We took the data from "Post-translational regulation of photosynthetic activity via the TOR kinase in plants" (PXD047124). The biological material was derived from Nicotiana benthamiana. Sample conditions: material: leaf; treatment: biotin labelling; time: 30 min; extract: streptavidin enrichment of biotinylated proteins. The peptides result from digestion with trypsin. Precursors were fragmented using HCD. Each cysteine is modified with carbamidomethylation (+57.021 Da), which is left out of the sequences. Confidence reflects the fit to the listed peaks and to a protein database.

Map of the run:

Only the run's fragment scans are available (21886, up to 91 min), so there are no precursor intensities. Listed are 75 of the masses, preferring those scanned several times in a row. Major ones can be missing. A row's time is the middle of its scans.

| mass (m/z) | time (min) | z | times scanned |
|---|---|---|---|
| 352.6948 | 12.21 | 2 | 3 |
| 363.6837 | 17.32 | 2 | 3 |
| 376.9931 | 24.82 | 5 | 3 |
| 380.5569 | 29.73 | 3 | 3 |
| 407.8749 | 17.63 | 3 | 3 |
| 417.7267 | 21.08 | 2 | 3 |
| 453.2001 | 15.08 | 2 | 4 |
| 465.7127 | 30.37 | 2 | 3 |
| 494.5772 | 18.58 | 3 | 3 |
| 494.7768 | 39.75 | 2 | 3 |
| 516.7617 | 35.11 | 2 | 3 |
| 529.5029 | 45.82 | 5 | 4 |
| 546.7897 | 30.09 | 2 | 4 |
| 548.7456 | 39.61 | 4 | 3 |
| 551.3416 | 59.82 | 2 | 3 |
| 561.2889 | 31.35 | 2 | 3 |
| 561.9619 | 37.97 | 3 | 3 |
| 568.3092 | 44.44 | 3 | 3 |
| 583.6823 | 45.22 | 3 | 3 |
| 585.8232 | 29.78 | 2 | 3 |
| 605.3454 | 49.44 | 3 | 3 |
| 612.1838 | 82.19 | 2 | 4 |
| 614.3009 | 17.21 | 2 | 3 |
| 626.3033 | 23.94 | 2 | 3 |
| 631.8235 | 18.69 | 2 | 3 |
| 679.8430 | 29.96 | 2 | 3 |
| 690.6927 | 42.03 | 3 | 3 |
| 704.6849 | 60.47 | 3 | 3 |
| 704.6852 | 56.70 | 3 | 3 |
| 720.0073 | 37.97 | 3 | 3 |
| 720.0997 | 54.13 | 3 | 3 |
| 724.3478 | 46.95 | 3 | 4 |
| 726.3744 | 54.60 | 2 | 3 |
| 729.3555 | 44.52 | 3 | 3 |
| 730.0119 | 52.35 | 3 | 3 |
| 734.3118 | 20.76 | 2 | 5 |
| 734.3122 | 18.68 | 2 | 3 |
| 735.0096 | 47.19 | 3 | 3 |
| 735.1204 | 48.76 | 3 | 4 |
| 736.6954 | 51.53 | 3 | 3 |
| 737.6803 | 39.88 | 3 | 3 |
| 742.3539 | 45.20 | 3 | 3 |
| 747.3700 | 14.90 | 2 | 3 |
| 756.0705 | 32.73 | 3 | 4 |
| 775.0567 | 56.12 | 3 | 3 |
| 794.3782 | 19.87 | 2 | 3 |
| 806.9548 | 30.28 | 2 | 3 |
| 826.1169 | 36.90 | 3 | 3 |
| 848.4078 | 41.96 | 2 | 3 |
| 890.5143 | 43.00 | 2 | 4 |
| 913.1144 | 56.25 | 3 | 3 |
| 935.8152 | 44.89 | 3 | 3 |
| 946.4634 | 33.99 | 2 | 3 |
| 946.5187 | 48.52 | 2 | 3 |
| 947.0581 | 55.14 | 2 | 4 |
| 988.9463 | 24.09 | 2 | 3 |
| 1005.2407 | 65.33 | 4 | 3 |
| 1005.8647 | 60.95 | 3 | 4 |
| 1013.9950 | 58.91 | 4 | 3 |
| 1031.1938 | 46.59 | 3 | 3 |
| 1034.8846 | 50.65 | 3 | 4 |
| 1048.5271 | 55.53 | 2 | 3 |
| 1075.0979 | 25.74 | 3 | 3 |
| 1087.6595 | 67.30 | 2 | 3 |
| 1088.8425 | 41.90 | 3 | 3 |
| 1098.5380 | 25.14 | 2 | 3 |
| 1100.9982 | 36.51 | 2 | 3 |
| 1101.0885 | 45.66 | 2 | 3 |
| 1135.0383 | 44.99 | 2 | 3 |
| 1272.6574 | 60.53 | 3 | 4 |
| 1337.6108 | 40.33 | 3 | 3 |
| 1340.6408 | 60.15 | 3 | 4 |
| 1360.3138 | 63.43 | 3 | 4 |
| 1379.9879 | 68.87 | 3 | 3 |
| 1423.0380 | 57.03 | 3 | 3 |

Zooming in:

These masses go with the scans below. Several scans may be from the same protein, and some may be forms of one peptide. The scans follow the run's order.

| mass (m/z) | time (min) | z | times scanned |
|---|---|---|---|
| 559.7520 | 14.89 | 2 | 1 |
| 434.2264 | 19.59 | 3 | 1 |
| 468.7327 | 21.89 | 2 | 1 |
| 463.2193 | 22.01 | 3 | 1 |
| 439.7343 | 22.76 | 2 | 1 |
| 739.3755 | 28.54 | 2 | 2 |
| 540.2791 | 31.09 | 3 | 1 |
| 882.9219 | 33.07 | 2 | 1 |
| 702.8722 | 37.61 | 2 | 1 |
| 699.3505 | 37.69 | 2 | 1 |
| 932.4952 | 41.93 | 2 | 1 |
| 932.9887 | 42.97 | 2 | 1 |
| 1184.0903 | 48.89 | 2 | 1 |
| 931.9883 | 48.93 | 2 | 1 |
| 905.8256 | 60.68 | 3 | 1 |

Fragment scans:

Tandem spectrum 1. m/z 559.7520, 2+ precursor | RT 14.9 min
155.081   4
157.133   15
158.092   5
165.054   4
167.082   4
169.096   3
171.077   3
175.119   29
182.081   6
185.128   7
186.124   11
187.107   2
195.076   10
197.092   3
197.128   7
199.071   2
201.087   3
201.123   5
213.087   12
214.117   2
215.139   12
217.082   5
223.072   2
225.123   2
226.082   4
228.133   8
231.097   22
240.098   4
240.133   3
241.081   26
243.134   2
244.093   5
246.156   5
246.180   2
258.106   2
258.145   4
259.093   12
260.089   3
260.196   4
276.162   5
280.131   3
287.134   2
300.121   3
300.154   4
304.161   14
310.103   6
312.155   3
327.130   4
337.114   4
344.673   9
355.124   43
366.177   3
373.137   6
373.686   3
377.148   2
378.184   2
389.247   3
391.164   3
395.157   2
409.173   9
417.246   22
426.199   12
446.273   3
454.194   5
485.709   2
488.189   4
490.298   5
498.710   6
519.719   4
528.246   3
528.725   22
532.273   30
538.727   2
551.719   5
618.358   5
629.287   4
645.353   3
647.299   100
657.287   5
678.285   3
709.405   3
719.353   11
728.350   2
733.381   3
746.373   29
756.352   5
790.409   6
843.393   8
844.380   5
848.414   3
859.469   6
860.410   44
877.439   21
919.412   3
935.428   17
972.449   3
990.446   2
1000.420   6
Ions assigned: 175.119 y1 +R | 304.161 y2 +E | 417.246 y3 +I | 532.273 y4 +D | 647.299 y5 +D | 746.373 y6 +V | 373.686 y6++ | 860.410 y7 +N | 259.093 b2 +EE | 373.137 b3 +N | 158.092 y1-NH3 | 287.134 y2-NH3 | 629.287 y5-H2O | 241.081 b2-H2O | 355.124 b3-H2O | 454.194 b4-H2O | 231.097 a2 | 186.124 NV-CO internal | 214.117 NV internal | 215.139 IE-CO internal | 225.123 IE-H2O internal | 226.082 EN-H2O internal | 243.134 IE internal | 244.093 EN internal
Call: EENVDDIER
Probability: 99%
Lower-ranked matches: n/a

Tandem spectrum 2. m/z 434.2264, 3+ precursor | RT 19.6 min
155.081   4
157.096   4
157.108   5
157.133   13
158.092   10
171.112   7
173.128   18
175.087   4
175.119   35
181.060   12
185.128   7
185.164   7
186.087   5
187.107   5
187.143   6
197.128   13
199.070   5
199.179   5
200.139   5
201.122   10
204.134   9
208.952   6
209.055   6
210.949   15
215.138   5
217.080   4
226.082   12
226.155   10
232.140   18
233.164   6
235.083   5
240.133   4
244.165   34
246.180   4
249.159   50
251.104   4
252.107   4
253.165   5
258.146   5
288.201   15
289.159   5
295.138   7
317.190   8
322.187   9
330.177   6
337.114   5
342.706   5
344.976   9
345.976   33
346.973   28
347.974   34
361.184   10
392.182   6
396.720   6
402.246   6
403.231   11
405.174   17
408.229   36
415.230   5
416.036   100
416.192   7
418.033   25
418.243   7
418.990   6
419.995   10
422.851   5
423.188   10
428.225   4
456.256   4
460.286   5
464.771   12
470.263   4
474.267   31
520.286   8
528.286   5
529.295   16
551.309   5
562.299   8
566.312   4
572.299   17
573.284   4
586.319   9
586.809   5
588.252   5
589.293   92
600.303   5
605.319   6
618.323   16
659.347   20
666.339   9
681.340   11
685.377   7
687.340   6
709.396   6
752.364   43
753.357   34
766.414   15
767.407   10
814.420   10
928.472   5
Ions assigned: 244.165 y2 +PK | 415.230 y4 +GN | 562.299 y5 +F | 659.347 y6 +P | 330.177 y6++ | 408.229 y7++ +R | 464.771 y8++ +I | 529.295 y9++ +E | 586.319 y10++ +N | 226.155 y2-H2O | 456.256 y8-NH3++ | 520.286 y9-H2O++ | 226.082 b2-H2O | 361.184 b6-H2O++ | 428.225 p-H2O+++
Call: ENEIRPFGNPK
Probability: 90%
Lower-ranked matches: n/a

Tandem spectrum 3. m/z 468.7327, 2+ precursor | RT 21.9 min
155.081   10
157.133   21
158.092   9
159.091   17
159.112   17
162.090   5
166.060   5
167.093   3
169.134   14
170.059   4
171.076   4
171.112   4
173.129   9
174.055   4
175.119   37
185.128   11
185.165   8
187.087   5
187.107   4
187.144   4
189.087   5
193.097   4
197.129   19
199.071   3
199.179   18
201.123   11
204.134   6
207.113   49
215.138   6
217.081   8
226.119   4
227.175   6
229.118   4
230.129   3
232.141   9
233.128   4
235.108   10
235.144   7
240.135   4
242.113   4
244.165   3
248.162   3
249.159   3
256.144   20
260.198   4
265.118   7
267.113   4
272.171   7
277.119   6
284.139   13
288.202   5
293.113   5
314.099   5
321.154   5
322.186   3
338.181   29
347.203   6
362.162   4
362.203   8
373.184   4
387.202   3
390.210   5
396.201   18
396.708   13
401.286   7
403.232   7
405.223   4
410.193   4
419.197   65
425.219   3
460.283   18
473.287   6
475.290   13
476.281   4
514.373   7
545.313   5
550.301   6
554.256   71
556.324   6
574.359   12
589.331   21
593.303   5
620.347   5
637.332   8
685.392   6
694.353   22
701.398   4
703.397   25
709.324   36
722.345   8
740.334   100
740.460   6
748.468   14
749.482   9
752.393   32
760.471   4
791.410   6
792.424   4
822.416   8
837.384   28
Ions assigned: 175.119 y1 +R | 338.181 y2 +Y | 554.256 y4 +SE | 740.334 y5 +W | 837.384 y6 +P | 419.197 y6++ | 197.129 b2 +VP | 158.092 y1-NH3 | 321.154 y2-NH3 | 362.162 y5-NH3++ | 410.193 y6-H2O++ | 169.134 a2 | 159.091 immonium W
Call: VPWSEYR
Probability: 95%
Lower-ranked matches: n/a

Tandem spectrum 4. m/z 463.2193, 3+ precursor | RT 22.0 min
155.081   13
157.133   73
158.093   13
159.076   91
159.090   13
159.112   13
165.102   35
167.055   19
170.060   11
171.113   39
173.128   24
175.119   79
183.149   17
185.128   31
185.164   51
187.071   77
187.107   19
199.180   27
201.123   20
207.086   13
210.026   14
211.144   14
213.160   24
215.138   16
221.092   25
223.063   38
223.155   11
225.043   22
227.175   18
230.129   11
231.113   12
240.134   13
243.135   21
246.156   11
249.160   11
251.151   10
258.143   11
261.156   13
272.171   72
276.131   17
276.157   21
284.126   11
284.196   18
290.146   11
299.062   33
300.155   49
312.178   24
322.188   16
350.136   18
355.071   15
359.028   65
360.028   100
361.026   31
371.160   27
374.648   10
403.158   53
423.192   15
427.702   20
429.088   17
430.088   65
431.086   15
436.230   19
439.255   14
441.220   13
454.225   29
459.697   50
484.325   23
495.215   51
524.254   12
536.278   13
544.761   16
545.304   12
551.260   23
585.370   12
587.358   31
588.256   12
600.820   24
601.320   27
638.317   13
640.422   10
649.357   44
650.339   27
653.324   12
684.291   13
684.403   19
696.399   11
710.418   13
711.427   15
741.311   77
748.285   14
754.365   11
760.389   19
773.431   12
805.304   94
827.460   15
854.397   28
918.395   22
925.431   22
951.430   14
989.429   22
Ions assigned: 175.119 y1 +R | 312.178 y2 +H | 441.220 y3 +E | 588.256 y4 +M(+15.99) | 748.285 y5 +C | 374.648 y5++ | 805.304 y6 +G | 403.158 y6++ | 918.395 y7 +L | 459.697 y7++ | 989.429 y8 +A | 495.215 y8++ | 187.071 b2 +DA | 300.155 b3 +L | 158.093 y1-NH3 | 524.254 y4-CH4SO | 684.291 y5-CH4SO | 741.311 y6-CH4SO | 371.160 y6-CH4SO++ | 854.397 y7-CH4SO | 427.702 y7-CH4SO++ | 925.431 y8-CH4SO | 159.076 a2 | 284.196 ALV internal
Call: DALVALGCM(+15.99)EHR
Probability: 99%
Lower-ranked matches: n/a

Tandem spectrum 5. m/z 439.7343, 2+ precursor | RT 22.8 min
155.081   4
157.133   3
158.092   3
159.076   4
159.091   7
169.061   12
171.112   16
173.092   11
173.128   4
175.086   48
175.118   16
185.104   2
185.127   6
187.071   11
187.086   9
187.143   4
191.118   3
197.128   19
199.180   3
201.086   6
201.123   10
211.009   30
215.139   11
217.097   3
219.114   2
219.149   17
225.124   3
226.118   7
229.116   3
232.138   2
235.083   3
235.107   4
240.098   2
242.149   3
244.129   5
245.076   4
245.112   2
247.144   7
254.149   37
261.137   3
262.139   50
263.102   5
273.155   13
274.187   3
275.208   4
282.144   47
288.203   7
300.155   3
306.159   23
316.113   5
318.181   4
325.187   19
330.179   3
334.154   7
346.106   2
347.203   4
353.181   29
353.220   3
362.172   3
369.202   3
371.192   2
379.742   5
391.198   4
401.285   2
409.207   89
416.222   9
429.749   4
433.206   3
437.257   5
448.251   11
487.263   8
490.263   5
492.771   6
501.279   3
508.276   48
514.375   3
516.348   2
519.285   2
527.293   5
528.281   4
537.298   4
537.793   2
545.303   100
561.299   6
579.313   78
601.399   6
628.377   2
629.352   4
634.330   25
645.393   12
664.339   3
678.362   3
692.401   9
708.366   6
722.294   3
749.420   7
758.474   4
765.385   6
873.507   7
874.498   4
Ions assigned: 262.139 y2 +DK | 409.207 y3 +F | 508.276 y4 +V | 579.313 y5 +A | 692.401 y6 +I | 749.420 y7 +G | 187.071 b2 +EG | 300.155 b3 +I | 371.192 b4 +A | 244.129 y2-H2O | 245.112 y2-NH3 | 391.198 y3-H2O | 490.263 y4-H2O | 561.299 y5-H2O | 169.061 b2-H2O | 282.144 b3-H2O | 353.181 b4-H2O | 159.076 a2 | 242.149 GIA internal | 318.181 AVF internal | 362.172 VFD internal | 433.206 AVFD internal
Call: EGIAVFDK
Probability: 99%
Lower-ranked matches: n/a

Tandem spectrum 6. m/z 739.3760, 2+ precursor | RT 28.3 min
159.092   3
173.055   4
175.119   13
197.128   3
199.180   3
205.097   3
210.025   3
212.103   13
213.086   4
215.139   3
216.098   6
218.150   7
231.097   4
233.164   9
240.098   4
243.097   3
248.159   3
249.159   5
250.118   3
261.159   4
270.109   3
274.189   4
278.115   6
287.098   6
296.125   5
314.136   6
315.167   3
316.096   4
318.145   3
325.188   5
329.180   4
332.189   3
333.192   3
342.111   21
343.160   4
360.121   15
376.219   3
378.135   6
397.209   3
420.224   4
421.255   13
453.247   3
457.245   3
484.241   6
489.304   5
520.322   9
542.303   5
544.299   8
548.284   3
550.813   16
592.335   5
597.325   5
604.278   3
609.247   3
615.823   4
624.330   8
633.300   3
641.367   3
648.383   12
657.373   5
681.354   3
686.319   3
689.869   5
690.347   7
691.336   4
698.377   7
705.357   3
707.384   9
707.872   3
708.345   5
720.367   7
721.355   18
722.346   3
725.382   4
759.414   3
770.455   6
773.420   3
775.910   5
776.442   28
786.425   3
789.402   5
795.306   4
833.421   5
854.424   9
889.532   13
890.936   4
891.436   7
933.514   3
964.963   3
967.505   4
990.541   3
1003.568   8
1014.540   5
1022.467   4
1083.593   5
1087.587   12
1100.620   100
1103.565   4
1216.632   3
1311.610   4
Ions assigned: 175.119 y1 +R | 274.189 y2 +V | 421.255 y3 +F | 520.322 y4 +V | 648.383 y5 +Q | 776.442 y6 +Q | 889.532 y7 +I | 1003.568 y8 +N | 1100.620 y9 +P | 550.813 y9++ | 624.330 y10++ +M(+15.99) | 231.097 b2 +ET | 378.135 b3 +M(+15.99) | 759.414 y6-NH3 | 1083.593 y9-NH3 | 542.303 y9-NH3++ | 592.335 y10-CH4SO++ | 615.823 y10-NH3++ | 213.086 b2-H2O | 314.136 b3-CH4SO | 360.121 b3-H2O | 212.103 PN internal | 325.188 PNI internal | 453.247 PNIQ internal
Call: ETM(+15.99)PNIQQVFVR
Probability: 99%
Lower-ranked matches: n/a
Likely interfering peptide: LYDPGYLNTAPVR/2 at m/z 739.88, with 770.455 y7 | 933.514 y8 | 990.541 y9 | 1087.587 y10

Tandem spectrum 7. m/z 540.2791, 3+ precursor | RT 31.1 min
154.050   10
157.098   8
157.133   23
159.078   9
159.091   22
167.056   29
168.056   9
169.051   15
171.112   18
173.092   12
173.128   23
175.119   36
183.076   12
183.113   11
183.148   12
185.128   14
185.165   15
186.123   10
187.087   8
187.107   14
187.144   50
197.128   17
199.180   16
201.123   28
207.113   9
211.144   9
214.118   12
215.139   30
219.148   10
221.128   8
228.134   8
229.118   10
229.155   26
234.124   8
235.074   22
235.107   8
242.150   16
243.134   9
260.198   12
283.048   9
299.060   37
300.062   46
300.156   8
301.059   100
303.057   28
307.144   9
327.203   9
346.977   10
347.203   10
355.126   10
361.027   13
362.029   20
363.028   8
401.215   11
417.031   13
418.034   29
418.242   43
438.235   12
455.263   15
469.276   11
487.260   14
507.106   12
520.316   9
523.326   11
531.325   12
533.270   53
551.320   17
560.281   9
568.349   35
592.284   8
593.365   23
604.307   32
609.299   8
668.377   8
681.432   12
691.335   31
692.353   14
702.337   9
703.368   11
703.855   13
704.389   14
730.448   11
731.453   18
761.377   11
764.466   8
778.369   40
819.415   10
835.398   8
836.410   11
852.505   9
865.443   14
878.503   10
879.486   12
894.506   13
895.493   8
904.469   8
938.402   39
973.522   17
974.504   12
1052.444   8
Ions assigned: 175.119 y1 +R | 347.203 y3 +AT | 418.242 y4 +A | 533.270 y5 +D | 604.307 y6 +A | 691.335 y7 +S | 778.369 y8 +S | 938.402 y9 +C | 171.112 b2 +IG | 242.150 b3 +A | 469.276 b5 +IN | 568.349 b6 +V | 681.432 b7 +L | 401.215 y4-NH3 | 551.320 b6-NH3 | 327.203 INV internal
Call: IGAINVLCSSADAATR
Probability: 99%
Lower-ranked matches: n/a

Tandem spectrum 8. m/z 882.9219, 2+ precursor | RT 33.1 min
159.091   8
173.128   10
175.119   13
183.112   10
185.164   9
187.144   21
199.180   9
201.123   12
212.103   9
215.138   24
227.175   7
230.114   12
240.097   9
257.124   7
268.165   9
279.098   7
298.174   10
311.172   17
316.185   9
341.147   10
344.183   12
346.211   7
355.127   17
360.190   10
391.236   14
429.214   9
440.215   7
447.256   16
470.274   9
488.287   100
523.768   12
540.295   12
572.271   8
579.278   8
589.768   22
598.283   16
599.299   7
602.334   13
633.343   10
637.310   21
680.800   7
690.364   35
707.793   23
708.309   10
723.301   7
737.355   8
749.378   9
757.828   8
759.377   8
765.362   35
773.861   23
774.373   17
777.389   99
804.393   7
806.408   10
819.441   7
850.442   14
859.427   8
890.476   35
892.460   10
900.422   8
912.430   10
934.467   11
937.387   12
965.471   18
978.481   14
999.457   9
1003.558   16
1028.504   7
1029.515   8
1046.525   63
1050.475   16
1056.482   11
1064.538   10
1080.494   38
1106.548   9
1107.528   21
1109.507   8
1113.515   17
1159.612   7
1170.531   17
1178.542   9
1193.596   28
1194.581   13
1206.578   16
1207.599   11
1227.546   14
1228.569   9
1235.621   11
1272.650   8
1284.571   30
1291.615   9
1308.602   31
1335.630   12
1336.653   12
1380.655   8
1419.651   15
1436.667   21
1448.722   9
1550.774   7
Ions assigned: 391.236 y3 +PFK | 488.287 y4 +P | 602.334 y5 +N | 850.442 y7 +TF | 965.471 y8 +D | 1080.494 y9 +D | 1193.596 y10 +L | 1308.602 y11 +D | 1436.667 y12 +Q | 201.123 b2 +VT | 572.271 b5 +QQD | 470.274 y4-H2O | 1419.651 y12-NH3 | 773.861 y13-H2O++ | 183.112 b2-H2O | 311.172 b3-H2O | 440.215 b4-NH3 | 173.128 a2
Call: VTQQDLDDTFNPPFK
Probability: 99%
Lower-ranked matches: n/a

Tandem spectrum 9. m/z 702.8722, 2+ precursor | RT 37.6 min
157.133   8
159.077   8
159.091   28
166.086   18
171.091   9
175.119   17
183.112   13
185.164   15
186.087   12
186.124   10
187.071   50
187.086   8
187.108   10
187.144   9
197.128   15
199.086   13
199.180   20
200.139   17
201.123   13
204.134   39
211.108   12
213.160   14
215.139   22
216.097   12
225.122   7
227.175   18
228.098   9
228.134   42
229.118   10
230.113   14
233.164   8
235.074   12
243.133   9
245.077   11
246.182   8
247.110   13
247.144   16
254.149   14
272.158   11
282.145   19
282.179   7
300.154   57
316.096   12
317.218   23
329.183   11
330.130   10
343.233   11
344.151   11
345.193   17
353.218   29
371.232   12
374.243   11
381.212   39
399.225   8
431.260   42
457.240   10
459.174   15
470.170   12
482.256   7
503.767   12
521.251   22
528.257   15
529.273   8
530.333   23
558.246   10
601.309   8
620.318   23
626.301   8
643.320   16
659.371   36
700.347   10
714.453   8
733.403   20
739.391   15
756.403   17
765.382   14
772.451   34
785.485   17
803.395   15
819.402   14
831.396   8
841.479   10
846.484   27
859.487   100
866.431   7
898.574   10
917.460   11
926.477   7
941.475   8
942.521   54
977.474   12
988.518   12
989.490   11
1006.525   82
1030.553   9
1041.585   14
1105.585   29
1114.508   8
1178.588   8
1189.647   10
Ions assigned: 204.134 y2 +GK | 317.218 y3 +L | 431.260 y4 +N | 530.333 y5 +V | 659.371 y6 +E | 772.451 y7 +L | 859.487 y8 +S | 1006.525 y9 +M(+15.99) | 503.767 y9++ | 1105.585 y10 +V | 187.071 b2 +EG | 300.154 b3 +L | 399.225 b4 +V | 186.124 y2-H2O | 187.108 y2-NH3 | 841.479 y8-H2O | 942.521 y9-CH4SO | 988.518 y9-H2O | 989.490 y9-NH3 | 1041.585 y10-CH4SO | 282.145 b3-H2O | 381.212 b4-H2O | 159.077 a2 | 272.158 a3 | 371.232 a4
Call: EGLVM(+15.99)SLEVNLGK
Probability: 99%
Lower-ranked matches: n/a

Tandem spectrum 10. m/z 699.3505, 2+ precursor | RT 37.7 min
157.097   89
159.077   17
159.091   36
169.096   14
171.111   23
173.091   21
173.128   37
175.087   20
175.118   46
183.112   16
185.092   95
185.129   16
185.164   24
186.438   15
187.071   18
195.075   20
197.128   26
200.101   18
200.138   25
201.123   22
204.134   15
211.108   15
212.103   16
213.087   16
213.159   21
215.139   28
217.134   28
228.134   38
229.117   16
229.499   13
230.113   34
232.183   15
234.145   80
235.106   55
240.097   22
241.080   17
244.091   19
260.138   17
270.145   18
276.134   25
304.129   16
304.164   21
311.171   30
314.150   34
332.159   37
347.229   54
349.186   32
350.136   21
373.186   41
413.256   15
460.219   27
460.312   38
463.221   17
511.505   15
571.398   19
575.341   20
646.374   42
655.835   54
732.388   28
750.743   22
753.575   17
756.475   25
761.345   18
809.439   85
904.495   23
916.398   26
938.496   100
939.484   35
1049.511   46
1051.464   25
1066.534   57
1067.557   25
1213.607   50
Ions assigned: -
Call: unknown

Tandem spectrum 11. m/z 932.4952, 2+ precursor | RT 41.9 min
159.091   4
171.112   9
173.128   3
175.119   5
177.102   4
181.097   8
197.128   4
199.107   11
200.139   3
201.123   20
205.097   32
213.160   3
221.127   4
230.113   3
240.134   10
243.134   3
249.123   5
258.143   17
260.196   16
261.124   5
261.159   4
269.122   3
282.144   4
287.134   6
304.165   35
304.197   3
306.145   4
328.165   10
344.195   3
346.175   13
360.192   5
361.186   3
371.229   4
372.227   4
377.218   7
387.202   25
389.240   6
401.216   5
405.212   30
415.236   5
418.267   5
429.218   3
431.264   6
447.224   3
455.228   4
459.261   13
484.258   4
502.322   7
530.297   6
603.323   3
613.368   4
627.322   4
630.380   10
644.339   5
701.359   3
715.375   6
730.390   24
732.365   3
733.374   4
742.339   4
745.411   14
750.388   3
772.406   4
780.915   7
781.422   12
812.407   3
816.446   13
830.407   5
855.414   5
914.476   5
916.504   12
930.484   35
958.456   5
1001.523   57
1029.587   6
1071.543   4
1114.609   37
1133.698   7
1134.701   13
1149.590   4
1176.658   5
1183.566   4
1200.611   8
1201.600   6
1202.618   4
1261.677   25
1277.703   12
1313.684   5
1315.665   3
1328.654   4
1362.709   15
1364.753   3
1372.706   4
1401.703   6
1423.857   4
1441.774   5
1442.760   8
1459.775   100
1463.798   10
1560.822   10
Ions assigned: 260.196 y2 +IK | 389.240 y3 +E | 502.322 y4 +L | 630.380 y5 +Q | 745.411 y6 +D | 816.446 y7 +A | 930.484 y8 +N | 1001.523 y9 +A | 1114.609 y10 +L | 1261.677 y11 +F | 1459.775 y13 +PT | 730.390 y13++ | 1560.822 y14 +T | 780.915 y14++ | 205.097 b2 +FG | 304.165 b3 +V | 405.212 b4 +T | 750.388 b7 +PTF | 371.229 y3-H2O | 1441.774 y13-H2O | 1442.760 y13-NH3 | 772.406 y14-NH3++ | 387.202 b4-H2O | 484.258 b5-H2O | 732.365 b7-H2O | 177.102 a2 | 377.218 a4 | 171.112 TP-CO internal | 173.128 VT-CO internal | 181.097 TP-H2O internal | 199.107 TP internal | 201.123 VT internal | 221.127 TF-CO internal | 240.134 GVT-H2O internal | 243.134 LE internal | 249.123 TF internal | 258.143 GVT internal | 261.159 FL internal | 328.165 PTF-H2O internal | 346.175 PTF internal | 447.224 TPTF internal | 459.261 PTFL internal | 530.297 PTFLA internal | 644.339 PTFLAN internal | 781.422 y14++ isotope
Call: FGVTPTFLANADQLEIK
Probability: 99%
Lower-ranked matches: n/a

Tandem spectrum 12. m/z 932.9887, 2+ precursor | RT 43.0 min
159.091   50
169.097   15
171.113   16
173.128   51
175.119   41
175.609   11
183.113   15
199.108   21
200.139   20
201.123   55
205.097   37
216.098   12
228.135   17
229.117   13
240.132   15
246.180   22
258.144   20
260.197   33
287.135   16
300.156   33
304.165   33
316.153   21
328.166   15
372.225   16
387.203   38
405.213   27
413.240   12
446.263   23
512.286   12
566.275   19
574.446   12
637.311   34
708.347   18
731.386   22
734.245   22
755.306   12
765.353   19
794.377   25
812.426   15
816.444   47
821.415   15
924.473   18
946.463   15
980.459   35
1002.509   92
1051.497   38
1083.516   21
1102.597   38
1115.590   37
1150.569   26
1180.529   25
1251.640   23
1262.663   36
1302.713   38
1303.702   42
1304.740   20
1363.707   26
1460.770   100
Compared with scan 11, the neutral mass is about 0.99 Da heavier. Recurring here: that scan's b2, b3, b4, y2 and y7. Shifted by that mass: scan 11's y9 to 1002.509, y10 to 1115.590, y11 to 1262.663, y13 to 1460.770.
Ions assigned: 260.197 y2 +IK | 816.444 y7 | 1002.509 y9 +AN(+0.98) | 1115.590 y10 +L | 1262.663 y11 +F | 1363.707 y12 +T | 1460.770 y13 +P | 205.097 b2 +FG | 304.165 b3 +V | 405.213 b4 +T | 387.203 b4-H2O | 924.473 p-NH3++ | 240.132 GVT-H2O internal | 258.144 GVT internal | 300.156 TPT internal
Call: FGVTPTFLAN(+0.98)ADQLEIK
Probability: 98%
Lower-ranked matches: n/a

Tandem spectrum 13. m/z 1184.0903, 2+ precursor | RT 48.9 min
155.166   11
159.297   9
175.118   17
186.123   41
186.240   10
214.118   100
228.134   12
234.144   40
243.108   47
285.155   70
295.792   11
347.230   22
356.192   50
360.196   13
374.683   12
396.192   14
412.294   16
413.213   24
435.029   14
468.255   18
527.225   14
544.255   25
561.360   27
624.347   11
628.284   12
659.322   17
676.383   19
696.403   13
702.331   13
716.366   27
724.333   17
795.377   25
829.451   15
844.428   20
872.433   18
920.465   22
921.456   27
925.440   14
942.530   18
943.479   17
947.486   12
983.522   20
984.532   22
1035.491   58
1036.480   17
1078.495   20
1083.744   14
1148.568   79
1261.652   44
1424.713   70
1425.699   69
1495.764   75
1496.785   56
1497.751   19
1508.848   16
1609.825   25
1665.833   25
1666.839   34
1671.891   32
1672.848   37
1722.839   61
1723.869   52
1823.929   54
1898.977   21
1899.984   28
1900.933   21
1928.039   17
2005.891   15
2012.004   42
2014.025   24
Ions assigned: 234.144 y2 +SK | 347.230 y3 +I | 561.360 y5 +TL | 676.383 y6 +D | 920.465 y8 +ED | 1035.491 y9 +D | 1148.568 y10 +L | 1261.652 y11 +I | 1424.713 y12 +Y | 1495.764 y13 +A | 1665.833 y15 +GL | 1823.929 y17 +TG | 2012.004 y19 +GM | 214.118 b2 +NV | 285.155 b3 +A | 356.192 b4 +A | 413.213 b5 +G | 544.255 b6 +M | 702.331 b8 +TG | 872.433 b10 +GL | 943.479 b11 +A | 396.192 b5-NH3 | 527.225 b6-NH3 | 628.284 b7-NH3 | 925.440 b11-H2O | 186.123 a2 | 228.134 GGL internal | 1666.839 y15 isotope
Call: NVAAGMTGGLAYILDEDDTLISK
Probability: 99%
Lower-ranked matches: n/a

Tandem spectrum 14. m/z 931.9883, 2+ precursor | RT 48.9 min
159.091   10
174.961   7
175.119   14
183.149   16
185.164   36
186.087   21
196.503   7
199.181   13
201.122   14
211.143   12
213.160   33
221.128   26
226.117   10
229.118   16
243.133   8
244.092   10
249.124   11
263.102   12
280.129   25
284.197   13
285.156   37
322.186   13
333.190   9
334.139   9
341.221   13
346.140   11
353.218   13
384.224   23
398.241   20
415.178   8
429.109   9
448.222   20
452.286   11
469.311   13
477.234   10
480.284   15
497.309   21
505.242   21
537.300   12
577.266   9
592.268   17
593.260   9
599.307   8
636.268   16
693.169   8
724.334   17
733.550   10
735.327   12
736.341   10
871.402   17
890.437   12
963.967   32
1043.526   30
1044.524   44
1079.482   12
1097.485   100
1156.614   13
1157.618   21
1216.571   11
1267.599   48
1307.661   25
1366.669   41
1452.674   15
Ions assigned: 333.190 y2 +WK | 577.266 y4 +DE | 724.334 y5 +F | 871.402 y6 +F | 1097.485 y8 +PE | 1267.599 y10 +GI | 1366.669 y11 +V | 213.160 b2 +IV | 284.197 b3 +A | 398.241 b4 +N | 497.309 b5 +V | 1079.482 y8-H2O | 480.284 b5-NH3 | 185.164 a2 | 469.311 a5 | 285.156 VAN internal | 384.224 VANV internal | 636.268 PEFFD internal | 159.091 immonium W
Call: IVANVVGIPEFFDEWK
Probability: 99%
Lower-ranked matches: n/a

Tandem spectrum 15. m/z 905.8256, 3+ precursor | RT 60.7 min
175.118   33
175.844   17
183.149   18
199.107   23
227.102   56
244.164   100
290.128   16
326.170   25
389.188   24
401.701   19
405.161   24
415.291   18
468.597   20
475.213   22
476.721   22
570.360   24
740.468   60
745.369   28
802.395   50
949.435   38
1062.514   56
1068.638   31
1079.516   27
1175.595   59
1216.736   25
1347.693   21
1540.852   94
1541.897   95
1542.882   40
Ions assigned: 244.164 y2 +PK | 570.360 y5 +LNV | 740.468 y7 +GI | 1068.638 y10 +TNI | 1540.852 y14 | 405.161 b3 +WAM(+15.99) | 745.369 b7 | 802.395 b8 +G | 949.435 b9 +M(+15.99) | 1062.514 b10 +L | 1175.595 b11 +L | 199.107 PE-CO internal | 227.102 PE internal | 326.170 PEV internal | 389.188 AM(+15.99)LG internal
Call: WAM(+15.99)LGVAGM(+15.99)LLPEVFTNIGILNVPK
Probability: 90%
Lower-ranked matches: n/a

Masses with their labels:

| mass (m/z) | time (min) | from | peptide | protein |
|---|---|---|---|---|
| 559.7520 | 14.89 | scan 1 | EENVDDIER | glutamate synthase (ferredoxin) (A0A1U7Y601) |
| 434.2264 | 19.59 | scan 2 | ENEIRPFGNPK | glutamate synthase (ferredoxin) (A0A1U7Y601) |
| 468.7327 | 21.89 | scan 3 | VPWSEYR | Aspartate aminotransferase (A0A1U7XJU6) |
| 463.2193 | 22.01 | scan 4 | DALVALGCM(+15.99)EHR | glutamate synthase (ferredoxin) (A0A1U7Y601) |
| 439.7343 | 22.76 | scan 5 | EGIAVFDK | glutamate synthase (ferredoxin) (A0A1U7Y601) |
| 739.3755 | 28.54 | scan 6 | ETM(+15.99)PNIQQVFVR | glutamate synthase (ferredoxin) (A0A1U7Y601) |
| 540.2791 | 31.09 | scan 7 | IGAINVLCSSADAATR | Aspartate aminotransferase (A0A1U7XJU6) |
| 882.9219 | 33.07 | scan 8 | VTQQDLDDTFNPPFK | Beta-xylosidase/alpha-L-arabinofuranosidase 2-like (A0A1U7VL11) |
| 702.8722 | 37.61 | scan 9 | EGLVM(+15.99)SLEVNLGK | glutamate synthase (ferredoxin) (A0A1U7Y601) |
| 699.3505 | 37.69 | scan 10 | unknown | - |
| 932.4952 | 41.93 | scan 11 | FGVTPTFLANADQLEIK | glutamate synthase (ferredoxin) (A0A1U7Y601) |
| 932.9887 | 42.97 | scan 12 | FGVTPTFLAN(+0.98)ADQLEIK | glutamate synthase (ferredoxin) (A0A1U7Y601) |
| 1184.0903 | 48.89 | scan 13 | NVAAGMTGGLAYILDEDDTLISK | glutamate synthase (ferredoxin) (A0A1U7Y601) |
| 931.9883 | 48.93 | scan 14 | IVANVVGIPEFFDEWK | Aspartate aminotransferase (A0A1U7XJU6) |
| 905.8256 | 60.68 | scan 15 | WAM(+15.99)LGVAGM(+15.99)LLPEVFTNIGILNVPK | a variant or close relative of Chlorophyll a-b binding protein 4, chloroplastic-like (A0AC58TTK9) |

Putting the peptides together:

- Scans 1, 2, 4, 5, 6, 9, 11, 12 and 13: 8 peptides of glutamate synthase (ferredoxin) (LOC104241431, A0A1U7Y601, Nicotiana sylvestris). These scans cover residues 123-134, 165-172, 226-237, 241-249, 364-374, 619-631, 1048-1064 and 1517-1539 of its 1625 residues.
- Scans 3, 7 and 14: 3 peptides of Aspartate aminotransferase (LOC104237430, A0A1U7XJU6, Nicotiana sylvestris). These scans cover residues 202-208, 316-331 and 354-369 of its 462 residues.